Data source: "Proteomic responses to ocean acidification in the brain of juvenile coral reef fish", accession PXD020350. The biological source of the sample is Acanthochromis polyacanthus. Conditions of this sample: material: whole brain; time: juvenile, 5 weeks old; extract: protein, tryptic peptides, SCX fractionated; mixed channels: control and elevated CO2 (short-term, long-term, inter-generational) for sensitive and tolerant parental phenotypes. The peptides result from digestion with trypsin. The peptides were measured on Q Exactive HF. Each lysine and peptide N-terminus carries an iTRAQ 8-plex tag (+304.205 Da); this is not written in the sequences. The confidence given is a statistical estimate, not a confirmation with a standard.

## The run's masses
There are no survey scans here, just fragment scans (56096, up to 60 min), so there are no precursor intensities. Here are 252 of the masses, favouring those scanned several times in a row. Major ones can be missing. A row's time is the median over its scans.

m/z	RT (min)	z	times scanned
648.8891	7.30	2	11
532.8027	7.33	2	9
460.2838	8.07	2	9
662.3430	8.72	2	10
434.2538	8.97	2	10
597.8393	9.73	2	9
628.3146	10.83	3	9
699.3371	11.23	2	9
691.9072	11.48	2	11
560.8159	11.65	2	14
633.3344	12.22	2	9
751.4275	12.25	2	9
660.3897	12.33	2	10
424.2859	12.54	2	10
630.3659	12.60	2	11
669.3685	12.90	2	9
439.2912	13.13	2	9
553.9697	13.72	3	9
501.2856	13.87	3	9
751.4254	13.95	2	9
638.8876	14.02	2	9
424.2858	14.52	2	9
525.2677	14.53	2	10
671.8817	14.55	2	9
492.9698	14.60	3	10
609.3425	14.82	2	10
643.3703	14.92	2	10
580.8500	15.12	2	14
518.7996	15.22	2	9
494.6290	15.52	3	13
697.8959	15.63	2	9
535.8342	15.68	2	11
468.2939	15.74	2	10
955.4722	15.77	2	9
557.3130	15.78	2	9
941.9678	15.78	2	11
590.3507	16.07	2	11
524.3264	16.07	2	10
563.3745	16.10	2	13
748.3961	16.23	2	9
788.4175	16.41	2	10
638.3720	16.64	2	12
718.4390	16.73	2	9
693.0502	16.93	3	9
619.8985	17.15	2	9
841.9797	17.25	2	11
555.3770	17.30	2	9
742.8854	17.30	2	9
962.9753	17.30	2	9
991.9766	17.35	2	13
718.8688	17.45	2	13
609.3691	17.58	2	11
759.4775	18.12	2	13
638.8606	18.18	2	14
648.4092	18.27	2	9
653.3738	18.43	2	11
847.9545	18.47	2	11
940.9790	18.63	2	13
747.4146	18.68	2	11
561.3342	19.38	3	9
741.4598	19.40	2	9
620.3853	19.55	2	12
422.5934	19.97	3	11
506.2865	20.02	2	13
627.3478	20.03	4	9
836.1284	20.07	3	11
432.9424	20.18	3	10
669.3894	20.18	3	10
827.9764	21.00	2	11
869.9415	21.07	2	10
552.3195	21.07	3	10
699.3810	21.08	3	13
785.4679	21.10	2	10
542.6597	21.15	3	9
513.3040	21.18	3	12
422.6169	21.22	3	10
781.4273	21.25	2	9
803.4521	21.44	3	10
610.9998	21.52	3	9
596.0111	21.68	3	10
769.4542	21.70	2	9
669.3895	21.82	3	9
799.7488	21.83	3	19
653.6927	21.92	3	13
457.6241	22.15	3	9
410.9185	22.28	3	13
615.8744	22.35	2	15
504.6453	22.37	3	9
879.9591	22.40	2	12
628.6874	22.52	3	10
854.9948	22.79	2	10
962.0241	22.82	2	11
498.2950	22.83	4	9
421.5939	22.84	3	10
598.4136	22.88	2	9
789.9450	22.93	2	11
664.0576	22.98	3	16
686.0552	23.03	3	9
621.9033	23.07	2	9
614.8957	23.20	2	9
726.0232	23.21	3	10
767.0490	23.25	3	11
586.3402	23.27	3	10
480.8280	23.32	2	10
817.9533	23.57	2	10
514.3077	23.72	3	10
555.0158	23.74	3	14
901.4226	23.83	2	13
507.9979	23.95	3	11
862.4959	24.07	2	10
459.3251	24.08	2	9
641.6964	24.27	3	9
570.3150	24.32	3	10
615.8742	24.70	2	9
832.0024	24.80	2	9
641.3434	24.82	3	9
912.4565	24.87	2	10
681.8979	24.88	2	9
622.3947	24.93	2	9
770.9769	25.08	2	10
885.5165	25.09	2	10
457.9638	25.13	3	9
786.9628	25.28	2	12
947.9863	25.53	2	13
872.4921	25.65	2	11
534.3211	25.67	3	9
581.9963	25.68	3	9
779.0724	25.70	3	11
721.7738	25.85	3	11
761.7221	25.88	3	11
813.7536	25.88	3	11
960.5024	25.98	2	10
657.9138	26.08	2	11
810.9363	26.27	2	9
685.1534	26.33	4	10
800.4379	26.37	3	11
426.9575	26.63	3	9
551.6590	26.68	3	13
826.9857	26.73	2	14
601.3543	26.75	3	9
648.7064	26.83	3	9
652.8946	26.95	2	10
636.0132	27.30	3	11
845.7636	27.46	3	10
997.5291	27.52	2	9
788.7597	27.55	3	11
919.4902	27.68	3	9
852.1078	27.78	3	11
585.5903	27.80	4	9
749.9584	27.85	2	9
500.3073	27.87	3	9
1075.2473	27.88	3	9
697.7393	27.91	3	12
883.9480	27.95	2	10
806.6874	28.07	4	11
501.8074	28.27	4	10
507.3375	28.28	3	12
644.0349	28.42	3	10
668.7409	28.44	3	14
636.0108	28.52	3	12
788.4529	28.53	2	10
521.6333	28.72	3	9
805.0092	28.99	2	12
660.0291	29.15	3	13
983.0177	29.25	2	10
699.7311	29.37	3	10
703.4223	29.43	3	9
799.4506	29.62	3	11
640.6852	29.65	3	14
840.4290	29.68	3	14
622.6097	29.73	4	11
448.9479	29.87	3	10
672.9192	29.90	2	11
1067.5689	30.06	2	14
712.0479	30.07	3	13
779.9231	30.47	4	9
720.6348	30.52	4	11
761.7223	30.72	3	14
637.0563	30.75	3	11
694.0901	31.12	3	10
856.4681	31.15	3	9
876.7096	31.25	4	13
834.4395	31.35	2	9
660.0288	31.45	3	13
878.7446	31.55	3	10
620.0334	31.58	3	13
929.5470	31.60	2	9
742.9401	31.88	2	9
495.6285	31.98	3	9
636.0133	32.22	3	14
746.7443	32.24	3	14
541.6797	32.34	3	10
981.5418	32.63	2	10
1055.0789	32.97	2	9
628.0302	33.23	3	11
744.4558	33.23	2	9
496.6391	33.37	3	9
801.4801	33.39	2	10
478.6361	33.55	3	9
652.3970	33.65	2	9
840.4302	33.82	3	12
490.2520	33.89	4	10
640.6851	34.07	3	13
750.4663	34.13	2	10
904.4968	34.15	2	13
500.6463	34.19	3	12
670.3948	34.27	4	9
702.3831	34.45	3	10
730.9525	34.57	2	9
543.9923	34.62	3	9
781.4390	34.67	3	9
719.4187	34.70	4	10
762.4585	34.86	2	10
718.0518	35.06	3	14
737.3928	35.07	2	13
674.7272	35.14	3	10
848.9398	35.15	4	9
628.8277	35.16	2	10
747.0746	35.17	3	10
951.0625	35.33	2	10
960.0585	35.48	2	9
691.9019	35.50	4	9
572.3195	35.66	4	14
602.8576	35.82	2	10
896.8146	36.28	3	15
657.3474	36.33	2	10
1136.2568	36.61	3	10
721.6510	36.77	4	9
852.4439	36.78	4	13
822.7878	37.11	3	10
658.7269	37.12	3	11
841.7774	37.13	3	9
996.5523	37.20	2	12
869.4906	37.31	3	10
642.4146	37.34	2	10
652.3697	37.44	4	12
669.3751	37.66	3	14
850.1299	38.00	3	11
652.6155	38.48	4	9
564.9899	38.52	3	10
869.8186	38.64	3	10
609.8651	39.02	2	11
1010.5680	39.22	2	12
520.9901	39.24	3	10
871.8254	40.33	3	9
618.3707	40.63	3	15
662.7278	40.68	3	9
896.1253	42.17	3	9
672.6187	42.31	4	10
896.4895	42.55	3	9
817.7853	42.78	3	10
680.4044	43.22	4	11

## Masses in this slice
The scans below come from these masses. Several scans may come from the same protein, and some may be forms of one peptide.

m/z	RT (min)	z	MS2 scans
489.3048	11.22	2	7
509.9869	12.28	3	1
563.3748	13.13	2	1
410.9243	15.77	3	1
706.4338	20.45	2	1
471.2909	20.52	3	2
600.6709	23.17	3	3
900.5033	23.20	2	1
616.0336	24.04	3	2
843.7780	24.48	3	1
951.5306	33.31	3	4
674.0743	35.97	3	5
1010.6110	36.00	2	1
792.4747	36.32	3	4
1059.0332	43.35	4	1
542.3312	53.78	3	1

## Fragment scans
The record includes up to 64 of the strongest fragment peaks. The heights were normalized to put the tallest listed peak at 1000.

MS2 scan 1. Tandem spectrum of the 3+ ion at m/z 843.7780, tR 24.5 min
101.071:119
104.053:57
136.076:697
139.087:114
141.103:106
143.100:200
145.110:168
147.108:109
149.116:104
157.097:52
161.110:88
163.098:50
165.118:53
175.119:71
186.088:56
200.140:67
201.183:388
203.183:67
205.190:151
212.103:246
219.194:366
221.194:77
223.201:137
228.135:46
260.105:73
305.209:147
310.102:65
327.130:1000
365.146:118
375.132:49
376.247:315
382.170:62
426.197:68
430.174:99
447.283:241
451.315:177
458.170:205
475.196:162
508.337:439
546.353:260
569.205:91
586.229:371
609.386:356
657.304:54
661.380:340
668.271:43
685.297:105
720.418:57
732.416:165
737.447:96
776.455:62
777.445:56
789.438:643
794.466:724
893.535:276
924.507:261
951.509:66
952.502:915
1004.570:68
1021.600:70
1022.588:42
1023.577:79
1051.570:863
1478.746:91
Matched peaks: 451.315: y1 | 508.337: y2 | 609.386: y3 | 737.447: y4 | 794.466: y5 | 893.535: y6 | 1021.600: y7 | 1478.746: y11 | 376.247: b1 | 447.283: b2 | 546.353: b3 | 661.380: b4 | 732.416: b5 | 789.438: b6 | 952.502: b7 | 1051.570: b8 | 720.418: y4-NH3 | 776.455: y5-H2O | 777.445: y5-NH3 | 1004.570: y7-NH3 | 924.507: a7 | 1023.577: a8 | 157.097: internal-VG | 186.088: internal-GQ | 200.140: internal-QV-CO | 212.103: internal-PN | 228.135: internal-QV | 260.105: internal-MQ | 327.130: internal-PND | 375.132: internal-DMQ | 426.197: internal-VPND | 458.170: internal-PNDM | 586.229: internal-PNDMQ | 685.297: internal-PNDMQV | 101.071: immonium Q | 104.053: immonium M | 136.076: immonium Y | 305.209: tag ion
Sequence: AAVDAGYVPNDMQVGQTGK, 99%

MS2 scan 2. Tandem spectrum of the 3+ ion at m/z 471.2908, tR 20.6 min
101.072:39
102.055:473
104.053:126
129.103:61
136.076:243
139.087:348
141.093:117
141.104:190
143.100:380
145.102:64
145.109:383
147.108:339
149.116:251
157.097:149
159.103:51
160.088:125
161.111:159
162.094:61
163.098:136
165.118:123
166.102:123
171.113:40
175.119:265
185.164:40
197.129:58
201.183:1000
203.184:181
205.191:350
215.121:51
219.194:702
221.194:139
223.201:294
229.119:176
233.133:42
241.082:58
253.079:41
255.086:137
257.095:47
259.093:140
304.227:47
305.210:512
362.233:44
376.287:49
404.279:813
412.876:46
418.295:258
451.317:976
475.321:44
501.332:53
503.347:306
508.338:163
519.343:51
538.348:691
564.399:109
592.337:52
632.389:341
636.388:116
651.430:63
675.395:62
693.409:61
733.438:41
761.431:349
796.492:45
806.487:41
Matched peaks: 451.317: y1 | 538.348: y2 | 651.430: y3 | 404.279: b1 | 503.347: b2 | 632.389: b3 | 761.431: b4 | 376.287: a1 | 733.438: a4 | 102.055: immonium E | 305.210: tag ion
Sequence: VVEEISK, 99%

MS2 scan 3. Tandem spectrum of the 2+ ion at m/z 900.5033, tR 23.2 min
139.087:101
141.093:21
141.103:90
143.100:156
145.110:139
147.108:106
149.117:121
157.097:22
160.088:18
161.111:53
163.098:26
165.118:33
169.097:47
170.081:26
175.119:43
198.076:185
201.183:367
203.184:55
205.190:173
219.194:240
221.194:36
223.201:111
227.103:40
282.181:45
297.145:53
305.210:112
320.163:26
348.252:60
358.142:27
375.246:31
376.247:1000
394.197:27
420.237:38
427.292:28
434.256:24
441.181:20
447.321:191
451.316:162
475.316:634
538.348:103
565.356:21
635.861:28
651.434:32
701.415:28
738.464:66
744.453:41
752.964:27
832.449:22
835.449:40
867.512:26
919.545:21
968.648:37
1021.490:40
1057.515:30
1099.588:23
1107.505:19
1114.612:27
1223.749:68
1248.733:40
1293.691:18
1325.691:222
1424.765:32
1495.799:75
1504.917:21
Matched peaks: 451.316: y1 | 538.348: y2 | 651.434: y3 | 738.464: y4 | 867.512: y5 | 434.256: y5 2+ | 1099.588: y7 | 1325.691: y9 | 1424.765: y10 | 376.247: b1 | 475.316: b2 | 701.415: b4 | 832.449: b5 | 348.252: a1 | 447.321: a2 | 227.103: internal-PE | 358.142: internal-PEM | 305.210: tag ion
Sequence: AVPEMTESLSK, 99%

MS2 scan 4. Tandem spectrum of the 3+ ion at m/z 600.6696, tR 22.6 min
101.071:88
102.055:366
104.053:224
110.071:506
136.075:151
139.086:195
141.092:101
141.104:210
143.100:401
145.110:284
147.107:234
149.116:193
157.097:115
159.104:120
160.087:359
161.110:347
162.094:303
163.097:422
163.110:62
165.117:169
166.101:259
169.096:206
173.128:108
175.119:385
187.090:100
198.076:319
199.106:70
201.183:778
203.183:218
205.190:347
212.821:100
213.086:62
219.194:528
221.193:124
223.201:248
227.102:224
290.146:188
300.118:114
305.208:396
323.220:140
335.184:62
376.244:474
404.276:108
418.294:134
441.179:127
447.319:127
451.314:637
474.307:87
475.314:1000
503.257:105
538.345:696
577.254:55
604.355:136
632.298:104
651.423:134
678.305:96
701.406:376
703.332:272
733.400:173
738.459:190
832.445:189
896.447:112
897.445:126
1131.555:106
Same neutral mass as scan 3, at another charge. Shared peaks include scan 3's b1, b2, b4, b5, y1, y2, y3 and y4.
Matched peaks: 451.314: y1 | 538.345: y2 | 651.423: y3 | 738.459: y4 | 376.244: b1 | 475.314: b2 | 701.406: b4 | 832.445: b5 | 1131.555: b8-H2O | 447.319: a2 | 102.055: immonium E | 104.053: immonium M | 305.208: tag ion
Sequence: AVPEMTESLSK, 99%

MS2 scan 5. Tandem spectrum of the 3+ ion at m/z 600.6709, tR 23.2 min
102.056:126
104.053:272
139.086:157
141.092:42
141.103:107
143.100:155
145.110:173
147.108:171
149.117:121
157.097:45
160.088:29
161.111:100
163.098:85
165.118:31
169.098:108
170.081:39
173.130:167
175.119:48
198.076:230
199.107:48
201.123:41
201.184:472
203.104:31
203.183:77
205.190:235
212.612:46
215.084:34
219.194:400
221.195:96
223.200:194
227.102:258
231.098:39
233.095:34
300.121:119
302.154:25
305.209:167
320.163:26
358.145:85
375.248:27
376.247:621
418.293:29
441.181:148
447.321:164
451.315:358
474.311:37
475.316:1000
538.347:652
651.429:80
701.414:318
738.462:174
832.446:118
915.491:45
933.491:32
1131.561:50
The same neutral mass as scan 3, in a different charge state and at about the same time. The peaks in common include that scan's b1, b2, b4, b5, y1, y2, y3 and y4.
Matched peaks: 451.315: y1 | 538.347: y2 | 651.429: y3 | 738.462: y4 | 376.247: b1 | 475.316: b2 | 701.414: b4 | 832.446: b5 | 933.491: b6 | 915.491: b6-H2O | 1131.561: b8-H2O | 447.321: a2 | 199.107: internal-PE-CO | 201.123: internal-SL | 215.084: internal-MT-H2O | 227.102: internal-PE | 231.098: internal-TE | 233.095: internal-MT | 102.056: immonium E | 104.053: immonium M | 305.209: tag ion
Sequence: AVPEMTESLSK, 99%

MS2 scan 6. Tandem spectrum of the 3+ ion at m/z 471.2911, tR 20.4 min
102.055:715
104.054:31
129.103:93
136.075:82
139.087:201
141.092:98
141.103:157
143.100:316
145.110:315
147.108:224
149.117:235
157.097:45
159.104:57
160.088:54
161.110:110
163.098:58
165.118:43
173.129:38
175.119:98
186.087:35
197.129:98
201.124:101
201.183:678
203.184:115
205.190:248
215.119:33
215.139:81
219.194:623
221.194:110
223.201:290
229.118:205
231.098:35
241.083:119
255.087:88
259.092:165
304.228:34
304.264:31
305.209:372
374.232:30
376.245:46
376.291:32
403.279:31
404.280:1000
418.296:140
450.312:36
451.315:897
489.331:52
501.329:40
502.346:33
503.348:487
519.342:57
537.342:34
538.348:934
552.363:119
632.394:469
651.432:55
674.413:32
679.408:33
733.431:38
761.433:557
The same precursor as scan 2 and at about the same time. Recurring here: that scan's b1, b2, b3, b4, y1, y2 and y3.
Matched peaks: 451.315: y1 | 538.348: y2 | 651.432: y3 | 404.280: b1 | 503.348: b2 | 632.394: b3 | 761.433: b4 | 102.055: immonium E | 305.209: tag ion
Sequence: VVEEISK, 99%

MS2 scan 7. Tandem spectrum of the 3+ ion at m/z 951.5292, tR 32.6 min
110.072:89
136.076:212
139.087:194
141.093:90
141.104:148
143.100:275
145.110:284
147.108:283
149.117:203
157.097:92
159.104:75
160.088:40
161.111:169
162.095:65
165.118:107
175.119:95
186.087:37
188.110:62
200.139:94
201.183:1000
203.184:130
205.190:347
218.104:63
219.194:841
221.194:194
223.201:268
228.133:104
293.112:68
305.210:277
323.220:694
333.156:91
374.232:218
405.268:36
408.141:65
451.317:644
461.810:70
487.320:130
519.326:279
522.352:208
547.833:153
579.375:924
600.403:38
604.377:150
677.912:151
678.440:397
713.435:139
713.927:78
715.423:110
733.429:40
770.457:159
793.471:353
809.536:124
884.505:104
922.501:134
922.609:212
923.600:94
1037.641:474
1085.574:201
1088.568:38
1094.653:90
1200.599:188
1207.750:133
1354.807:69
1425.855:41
Matched peaks: nothing assigned
Sequence: no confident match

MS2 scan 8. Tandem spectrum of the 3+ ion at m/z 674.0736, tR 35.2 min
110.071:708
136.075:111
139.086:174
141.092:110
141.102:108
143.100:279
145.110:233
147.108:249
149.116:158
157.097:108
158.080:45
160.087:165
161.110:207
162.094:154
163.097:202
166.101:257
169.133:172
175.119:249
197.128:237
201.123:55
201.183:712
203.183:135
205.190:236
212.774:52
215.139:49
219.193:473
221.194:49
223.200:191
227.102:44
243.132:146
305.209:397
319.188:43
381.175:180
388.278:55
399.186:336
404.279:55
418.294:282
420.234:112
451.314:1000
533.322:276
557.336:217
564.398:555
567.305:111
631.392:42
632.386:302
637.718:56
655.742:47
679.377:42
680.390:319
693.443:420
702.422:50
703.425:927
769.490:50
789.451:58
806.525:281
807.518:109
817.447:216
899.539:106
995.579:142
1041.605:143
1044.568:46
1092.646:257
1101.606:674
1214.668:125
Matched peaks: 451.314: y1 | 564.398: y2 | 693.443: y3 | 806.525: y4 | 418.294: b1 | 533.322: b2 | 632.386: b3 | 703.425: b4 | 899.539: b6 | 1101.606: b8 | 1214.668: b9 | 399.186: internal-PVSD | 305.209: tag ion
Sequence: LDVAPVSDIIEIK, 99%
Likely co-fragmented peptide: DFLHLPPEIVPATLR [z=3] - 175.119: y1 | 557.336: y5 | 567.305: b2 | 680.390: b3 | 769.490: y7 | 817.447: b4 | 995.579: y9

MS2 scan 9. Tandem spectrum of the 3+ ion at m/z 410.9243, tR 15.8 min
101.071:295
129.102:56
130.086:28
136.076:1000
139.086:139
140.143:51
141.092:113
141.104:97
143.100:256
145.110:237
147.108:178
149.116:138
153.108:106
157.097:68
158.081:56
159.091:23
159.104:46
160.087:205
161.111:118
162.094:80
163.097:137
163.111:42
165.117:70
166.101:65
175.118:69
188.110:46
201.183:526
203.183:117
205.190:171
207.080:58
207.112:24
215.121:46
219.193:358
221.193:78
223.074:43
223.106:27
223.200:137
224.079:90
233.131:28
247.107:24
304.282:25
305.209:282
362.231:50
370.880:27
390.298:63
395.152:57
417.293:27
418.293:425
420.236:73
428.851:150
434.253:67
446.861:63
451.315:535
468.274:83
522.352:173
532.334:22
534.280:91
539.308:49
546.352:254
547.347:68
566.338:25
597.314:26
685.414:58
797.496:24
Matched peaks: nothing assigned
Sequence: unidentified

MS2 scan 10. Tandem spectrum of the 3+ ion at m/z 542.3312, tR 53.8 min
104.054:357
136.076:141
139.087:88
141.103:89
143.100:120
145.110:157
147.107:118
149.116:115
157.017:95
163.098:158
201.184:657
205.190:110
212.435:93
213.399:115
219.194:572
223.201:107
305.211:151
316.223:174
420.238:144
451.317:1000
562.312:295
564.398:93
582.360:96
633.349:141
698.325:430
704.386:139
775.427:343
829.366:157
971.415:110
Matched peaks: nothing assigned
Sequence: no peptide assigned

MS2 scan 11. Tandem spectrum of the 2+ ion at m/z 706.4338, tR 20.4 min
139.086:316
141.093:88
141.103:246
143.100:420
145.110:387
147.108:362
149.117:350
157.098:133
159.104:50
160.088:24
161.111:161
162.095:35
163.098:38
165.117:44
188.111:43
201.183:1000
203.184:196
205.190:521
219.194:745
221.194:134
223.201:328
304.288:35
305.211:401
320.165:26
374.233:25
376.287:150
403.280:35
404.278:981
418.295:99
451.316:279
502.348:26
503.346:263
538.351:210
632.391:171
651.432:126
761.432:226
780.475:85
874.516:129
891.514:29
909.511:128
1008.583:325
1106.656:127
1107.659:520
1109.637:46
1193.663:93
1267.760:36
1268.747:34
The same neutral mass as scan 6, at another charge and at about the same time. Recurring here: scan 6's b1, b2, b3, b4, y1, y2 and y3.
Matched peaks: 451.316: y1 | 538.351: y2 | 651.432: y3 | 780.475: y4 | 909.511: y5 | 1008.583: y6 | 404.278: b1 | 503.346: b2 | 632.391: b3 | 761.432: b4 | 874.516: b5 | 891.514: y5-H2O | 376.287: a1 | 305.211: tag ion
Sequence: VVEEISK, 99%

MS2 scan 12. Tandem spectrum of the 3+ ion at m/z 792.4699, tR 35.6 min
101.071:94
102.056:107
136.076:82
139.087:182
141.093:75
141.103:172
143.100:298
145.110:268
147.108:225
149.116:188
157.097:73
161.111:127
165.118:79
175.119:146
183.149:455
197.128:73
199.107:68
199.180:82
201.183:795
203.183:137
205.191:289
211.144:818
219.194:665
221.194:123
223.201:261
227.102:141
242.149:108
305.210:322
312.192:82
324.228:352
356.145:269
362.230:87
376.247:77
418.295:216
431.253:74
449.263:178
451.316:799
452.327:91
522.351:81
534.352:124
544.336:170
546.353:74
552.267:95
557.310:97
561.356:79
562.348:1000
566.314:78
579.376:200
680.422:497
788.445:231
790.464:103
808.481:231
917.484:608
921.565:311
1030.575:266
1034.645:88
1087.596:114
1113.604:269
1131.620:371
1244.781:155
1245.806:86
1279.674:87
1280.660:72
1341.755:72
Matched peaks: 451.316: y1 | 579.376: y2 | 680.422: y3 | 808.481: y4 | 921.565: y5 | 1034.645: y6 | 1244.781: y8 | 362.230: b1 | 449.263: b2 | 562.348: b3 | 788.445: b5 | 917.484: b6 | 1030.575: b7 | 1131.620: b8 | 1341.755: b10 | 790.464: y4-H2O | 431.253: b2-H2O | 544.336: b3-H2O | 1113.604: b8-H2O | 534.352: a3 | 183.149: internal-LP-CO | 199.107: internal-TP | 211.144: internal-LP | 227.102: internal-PE | 242.149: internal-LQ | 312.192: internal-LTP | 324.228: internal-PLI | 356.145: internal-PEE | 101.071: immonium Q | 102.056: immonium E | 305.210: tag ion
Sequence: GSLPEELTPLILQTQK, 99%

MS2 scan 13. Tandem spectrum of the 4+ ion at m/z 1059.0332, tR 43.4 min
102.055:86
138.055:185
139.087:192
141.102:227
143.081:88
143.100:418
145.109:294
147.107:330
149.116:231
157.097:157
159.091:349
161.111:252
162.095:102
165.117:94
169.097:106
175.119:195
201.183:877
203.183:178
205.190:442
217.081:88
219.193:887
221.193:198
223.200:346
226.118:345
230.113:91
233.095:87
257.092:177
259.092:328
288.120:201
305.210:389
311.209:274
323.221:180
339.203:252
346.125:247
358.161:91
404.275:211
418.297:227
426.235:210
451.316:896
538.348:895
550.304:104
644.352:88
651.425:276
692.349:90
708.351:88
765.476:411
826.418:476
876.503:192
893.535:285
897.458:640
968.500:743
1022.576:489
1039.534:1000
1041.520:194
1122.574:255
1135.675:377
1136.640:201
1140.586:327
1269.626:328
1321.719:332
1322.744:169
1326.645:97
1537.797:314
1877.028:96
Matched peaks: 451.316: y1 | 538.348: y2 | 651.425: y3 | 765.476: y4 | 893.535: y5 | 1022.576: y6 | 1135.675: y7 | 1537.797: y10 | 550.304: b3 | 826.418: b5 | 897.458: b6 | 968.500: b7 | 1039.534: b8 | 1140.586: b9 | 1269.626: b10 | 1326.645: b11 | 876.503: y5-NH3 | 1122.574: b9-H2O | 141.102: internal-PA-CO | 143.081: internal-AA | 169.097: internal-PA | 217.081: internal-SE | 226.118: internal-PAG | 230.113: internal-SAA | 259.092: internal-EE | 288.120: internal-TEG | 339.203: internal-PAGI | 346.125: internal-SEE | 358.161: internal-EEV | 426.235: internal-PAGIS | 102.055: immonium E | 159.091: immonium W | 305.210: tag ion
Sequence: GTSFEAAATEGGSAASEEVAAASPAGISEWLEQNLSK picked at isotope +1, 90%

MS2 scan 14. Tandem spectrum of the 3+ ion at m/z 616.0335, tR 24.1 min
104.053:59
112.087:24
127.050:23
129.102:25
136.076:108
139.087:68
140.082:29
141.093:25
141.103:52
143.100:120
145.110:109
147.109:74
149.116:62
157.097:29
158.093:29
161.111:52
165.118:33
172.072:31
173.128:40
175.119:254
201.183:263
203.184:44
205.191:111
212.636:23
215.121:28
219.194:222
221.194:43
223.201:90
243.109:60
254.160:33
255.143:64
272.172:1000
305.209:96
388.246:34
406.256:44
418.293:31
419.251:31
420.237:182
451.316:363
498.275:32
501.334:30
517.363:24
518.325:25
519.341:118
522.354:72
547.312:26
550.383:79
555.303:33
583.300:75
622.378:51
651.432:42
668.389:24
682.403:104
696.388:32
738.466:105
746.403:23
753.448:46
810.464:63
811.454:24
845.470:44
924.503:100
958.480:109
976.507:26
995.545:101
Matched peaks: 451.316: y1 | 550.383: y2 | 651.432: y3 | 738.466: y4 | 406.256: b1 | 519.341: b2 | 682.403: b3 | 753.448: b4 | 810.464: b5 | 924.503: b6 | 995.545: b7 | 501.334: b2-H2O | 243.109: internal-AGN | 136.076: immonium Y | 305.209: tag ion
Sequence: TIYAGNALSTVK, 99%

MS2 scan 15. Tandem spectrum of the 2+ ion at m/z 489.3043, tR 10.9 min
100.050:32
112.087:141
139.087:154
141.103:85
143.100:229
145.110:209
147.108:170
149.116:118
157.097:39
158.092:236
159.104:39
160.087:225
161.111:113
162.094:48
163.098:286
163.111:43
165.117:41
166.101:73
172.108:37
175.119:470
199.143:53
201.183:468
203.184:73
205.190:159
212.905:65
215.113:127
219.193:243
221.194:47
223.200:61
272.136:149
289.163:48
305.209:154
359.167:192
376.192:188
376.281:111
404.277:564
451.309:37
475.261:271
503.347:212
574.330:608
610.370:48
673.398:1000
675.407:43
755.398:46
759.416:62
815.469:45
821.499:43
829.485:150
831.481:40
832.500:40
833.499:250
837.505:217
Matched peaks: 175.119: y1 | 289.163: y3 | 376.192: y4 | 475.261: y5 | 574.330: y6 | 404.277: b1 | 503.347: b2 | 158.092: y1-NH3 | 215.113: y2-NH3 | 272.136: y3-NH3 | 359.167: y4-NH3 | 376.281: a1 | 112.087: immonium R-NH3 | 305.209: tag ion
Sequence: VVVSGGR, 99%

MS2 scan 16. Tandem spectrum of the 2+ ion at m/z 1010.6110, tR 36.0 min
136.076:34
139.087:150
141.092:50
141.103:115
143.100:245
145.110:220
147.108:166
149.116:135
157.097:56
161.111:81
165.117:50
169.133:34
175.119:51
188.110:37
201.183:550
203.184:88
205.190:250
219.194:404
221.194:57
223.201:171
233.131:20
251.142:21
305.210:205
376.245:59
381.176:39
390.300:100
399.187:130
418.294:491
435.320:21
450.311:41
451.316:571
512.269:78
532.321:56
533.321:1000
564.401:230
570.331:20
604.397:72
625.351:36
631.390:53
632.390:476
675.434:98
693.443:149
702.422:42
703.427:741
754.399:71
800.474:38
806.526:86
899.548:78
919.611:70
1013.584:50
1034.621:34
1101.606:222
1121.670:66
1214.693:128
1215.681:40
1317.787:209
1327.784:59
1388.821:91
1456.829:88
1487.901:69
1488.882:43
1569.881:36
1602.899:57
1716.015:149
Same neutral mass as scan 8, in a different charge state. The peaks in common include scan 8's b4, b6, b8, b9, y1, y2, y3 and y4.
Matched peaks: 451.316: y1 | 564.401: y2 | 693.443: y3 | 806.526: y4 | 919.611: y5 | 1121.670: y7 | 1317.787: y9 | 1388.821: y10 | 1487.901: y11 | 1602.899: y12 | 418.294: b1 | 533.321: b2 | 632.390: b3 | 703.427: b4 | 800.474: b5 | 899.548: b6 | 1101.606: b8 | 1214.693: b9 | 1327.784: b10 | 1456.829: b11 | 1569.881: b12 | 675.434: y3-H2O | 390.300: a1 | 604.397: a3 | 399.187: internal-PVSD | 512.269: internal-PVSDI | 625.351: internal-PVSDII | 305.210: tag ion
Sequence: LDVAPVSDIIEIK, 99%

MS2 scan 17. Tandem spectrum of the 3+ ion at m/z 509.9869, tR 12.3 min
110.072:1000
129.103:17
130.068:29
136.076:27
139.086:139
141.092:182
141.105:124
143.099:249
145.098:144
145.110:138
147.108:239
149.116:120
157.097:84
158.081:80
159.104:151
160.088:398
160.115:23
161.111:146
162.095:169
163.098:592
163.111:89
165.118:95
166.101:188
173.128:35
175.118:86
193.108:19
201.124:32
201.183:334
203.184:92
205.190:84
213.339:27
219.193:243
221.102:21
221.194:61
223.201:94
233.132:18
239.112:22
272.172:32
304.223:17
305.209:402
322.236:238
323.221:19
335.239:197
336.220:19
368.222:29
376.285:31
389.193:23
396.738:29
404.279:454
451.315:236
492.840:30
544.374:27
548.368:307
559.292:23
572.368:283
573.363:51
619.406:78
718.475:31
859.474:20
Matched peaks: 451.315: y1 | 548.368: y2 | 619.406: y3 | 718.475: y4 | 404.279: b1 | 572.368: b3 | 396.738: b5-H2O 2+ | 376.285: a1 | 544.374: a3 | 110.072: immonium H | 305.209: tag ion
Sequence: VPAHTVAPK, 99%

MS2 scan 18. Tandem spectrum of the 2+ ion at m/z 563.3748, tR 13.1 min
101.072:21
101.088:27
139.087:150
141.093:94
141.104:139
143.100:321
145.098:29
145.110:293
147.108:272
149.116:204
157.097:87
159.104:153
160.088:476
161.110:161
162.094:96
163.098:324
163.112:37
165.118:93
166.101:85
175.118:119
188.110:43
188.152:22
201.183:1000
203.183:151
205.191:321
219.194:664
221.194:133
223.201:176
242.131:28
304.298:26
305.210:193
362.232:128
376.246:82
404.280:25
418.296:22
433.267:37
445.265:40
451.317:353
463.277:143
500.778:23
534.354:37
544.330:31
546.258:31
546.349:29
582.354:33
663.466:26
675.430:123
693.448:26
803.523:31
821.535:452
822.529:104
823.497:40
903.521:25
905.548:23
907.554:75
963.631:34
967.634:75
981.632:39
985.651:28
Matched peaks: nothing assigned
Sequence: unassigned

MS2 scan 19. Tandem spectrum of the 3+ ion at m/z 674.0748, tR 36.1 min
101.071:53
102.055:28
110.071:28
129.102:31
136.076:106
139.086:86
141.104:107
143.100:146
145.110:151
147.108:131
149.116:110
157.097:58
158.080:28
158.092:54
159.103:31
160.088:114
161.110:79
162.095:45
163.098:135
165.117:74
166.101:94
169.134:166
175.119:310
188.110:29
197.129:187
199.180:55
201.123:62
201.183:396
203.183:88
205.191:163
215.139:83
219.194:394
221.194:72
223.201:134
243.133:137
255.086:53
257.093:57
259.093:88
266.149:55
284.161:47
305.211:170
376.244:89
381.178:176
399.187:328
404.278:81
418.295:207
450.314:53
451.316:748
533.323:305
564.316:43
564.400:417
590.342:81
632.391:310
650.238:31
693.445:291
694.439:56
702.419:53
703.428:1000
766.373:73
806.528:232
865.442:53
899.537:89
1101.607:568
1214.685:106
The same precursor as scan 8. The peaks in common include scan 8's b3, b4, b8, b9, y1, y2, y3 and y4.
Matched peaks: 451.316: y1 | 564.400: y2 | 693.445: y3 | 806.528: y4 | 418.295: b1 | 533.323: b2 | 632.391: b3 | 703.428: b4 | 1101.607: b8 | 1214.685: b9 | 169.134: internal-PV-CO | 197.129: internal-PV | 215.139: internal-IE-CO | 243.133: internal-IE | 266.149: internal-PVS-H2O | 284.161: internal-PVS | 399.187: internal-PVSD | 102.055: immonium E | 305.211: tag ion
Sequence: LDVAPVSDIIEIK, 99%

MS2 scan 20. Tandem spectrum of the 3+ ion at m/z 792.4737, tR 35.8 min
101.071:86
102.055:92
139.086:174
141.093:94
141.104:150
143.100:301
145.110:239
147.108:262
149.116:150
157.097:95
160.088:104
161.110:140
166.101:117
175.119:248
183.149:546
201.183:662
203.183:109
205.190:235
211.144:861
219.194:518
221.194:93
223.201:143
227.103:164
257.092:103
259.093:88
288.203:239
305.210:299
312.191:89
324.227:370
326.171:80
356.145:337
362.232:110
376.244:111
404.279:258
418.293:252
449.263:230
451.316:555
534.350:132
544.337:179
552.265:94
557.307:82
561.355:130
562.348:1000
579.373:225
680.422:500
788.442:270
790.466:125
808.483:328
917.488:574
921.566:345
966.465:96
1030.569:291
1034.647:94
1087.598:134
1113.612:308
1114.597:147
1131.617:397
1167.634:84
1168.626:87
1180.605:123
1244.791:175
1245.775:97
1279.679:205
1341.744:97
Same precursor as scan 12 and at about the same time. The peaks in common include that scan's b10, y1, y2, y3, y4, y5, y6 and y8.
Matched peaks: 451.316: y1 | 579.373: y2 | 680.422: y3 | 808.483: y4 | 921.566: y5 | 1034.647: y6 | 1244.791: y8 | 362.232: b1 | 449.263: b2 | 562.348: b3 | 788.442: b5 | 917.488: b6 | 1030.569: b7 | 1131.617: b8 | 1341.744: b10 | 790.466: y4-H2O | 544.337: b3-H2O | 1113.612: b8-H2O | 534.350: a3 | 312.191: internal-LTP | 324.227: internal-PLI | 356.145: internal-PEE | 101.071: immonium Q | 102.055: immonium E | 305.210: tag ion
Sequence: GSLPEELTPLILQTQK, 99%

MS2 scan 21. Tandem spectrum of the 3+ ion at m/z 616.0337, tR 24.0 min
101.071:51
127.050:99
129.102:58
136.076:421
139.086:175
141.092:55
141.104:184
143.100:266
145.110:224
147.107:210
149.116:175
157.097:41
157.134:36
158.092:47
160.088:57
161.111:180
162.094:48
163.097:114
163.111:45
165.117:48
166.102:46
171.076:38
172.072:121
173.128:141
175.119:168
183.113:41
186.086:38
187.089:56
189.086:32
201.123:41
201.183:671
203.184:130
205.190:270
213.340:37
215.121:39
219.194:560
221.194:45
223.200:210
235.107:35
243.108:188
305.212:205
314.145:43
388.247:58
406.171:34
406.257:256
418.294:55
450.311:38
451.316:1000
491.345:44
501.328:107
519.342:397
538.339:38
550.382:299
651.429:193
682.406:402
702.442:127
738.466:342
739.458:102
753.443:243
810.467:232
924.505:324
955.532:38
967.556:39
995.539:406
The same precursor as scan 14 and at about the same time. The peaks in common include scan 14's b4, b5, b6, b7, y1, y2, y3 and y4.
Matched peaks: 451.316: y1 | 550.382: y2 | 651.429: y3 | 738.466: y4 | 406.257: b1 | 519.342: b2 | 682.406: b3 | 753.443: b4 | 810.467: b5 | 924.505: b6 | 995.539: b7 | 501.328: b2-H2O | 491.345: a2 | 158.092: internal-NA-CO | 171.076: internal-ST-H2O | 172.072: internal-GN | 173.128: internal-LS-CO | 183.113: internal-LS-H2O | 186.086: internal-NA | 189.086: internal-ST | 201.123: internal-LS | 235.107: internal-YA | 243.108: internal-AGN | 314.145: internal-AGNA | 406.171: internal-YAGN | 136.076: immonium Y | 305.212: tag ion
Sequence: TIYAGNALSTVK, 99%

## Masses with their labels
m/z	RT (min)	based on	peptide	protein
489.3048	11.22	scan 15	VVVSGGR	Electron transfer flavoprotein subunit alpha (A0A3Q1EK33)
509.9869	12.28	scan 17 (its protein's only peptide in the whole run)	VPAHTVAPK	Metadherin b (A0A3Q1GBP8) (rests on one peptide)
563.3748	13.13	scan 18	unlabelled	-
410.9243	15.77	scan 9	unlabelled	-
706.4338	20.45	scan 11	VVEEISK	Electron transfer flavoprotein subunit alpha (A0A3Q1EK33)
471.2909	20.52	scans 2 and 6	VVEEISK	Electron transfer flavoprotein subunit alpha (A0A3Q1EK33)
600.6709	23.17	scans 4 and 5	AVPEMTESLSK	Electron transfer flavoprotein subunit alpha (A0A3Q1EK33)
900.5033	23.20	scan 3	AVPEMTESLSK	Electron transfer flavoprotein subunit alpha (A0A3Q1EK33)
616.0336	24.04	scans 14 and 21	TIYAGNALSTVK	Electron transfer flavoprotein subunit alpha (A0A3Q1EK33)
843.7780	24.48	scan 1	AAVDAGYVPNDMQVGQTGK	Electron transfer flavoprotein subunit alpha (A0A3Q1EK33)
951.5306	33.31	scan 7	unlabelled	-
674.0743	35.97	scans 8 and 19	LDVAPVSDIIEIK	Electron transfer flavoprotein subunit alpha (A0A3Q1EK33)
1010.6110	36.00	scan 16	LDVAPVSDIIEIK	Electron transfer flavoprotein subunit alpha (A0A3Q1EK33)
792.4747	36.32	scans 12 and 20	GSLPEELTPLILQTQK	Electron transfer flavoprotein subunit alpha (A0A3Q1EK33)
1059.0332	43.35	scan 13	GTSFEAAATEGGSAASEEVAAASPAGISEWLEQNLSK picked at isotope +1	Electron transfer flavoprotein subunit alpha (A0A3Q1EK33)
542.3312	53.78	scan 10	unlabelled	-

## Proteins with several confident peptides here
- Scans 1, 2, 3, 4, 5, 6, 8, 11, 12, 13, 14, 15, 16, 19, 20 and 21: 8 peptides of Electron transfer flavoprotein subunit alpha (A0A3Q1EK33). These scans cover residues 64-70, 87-102, 128-140, 148-159, 171-207, 218-224, 251-269 and 323-333 of its 333 residues.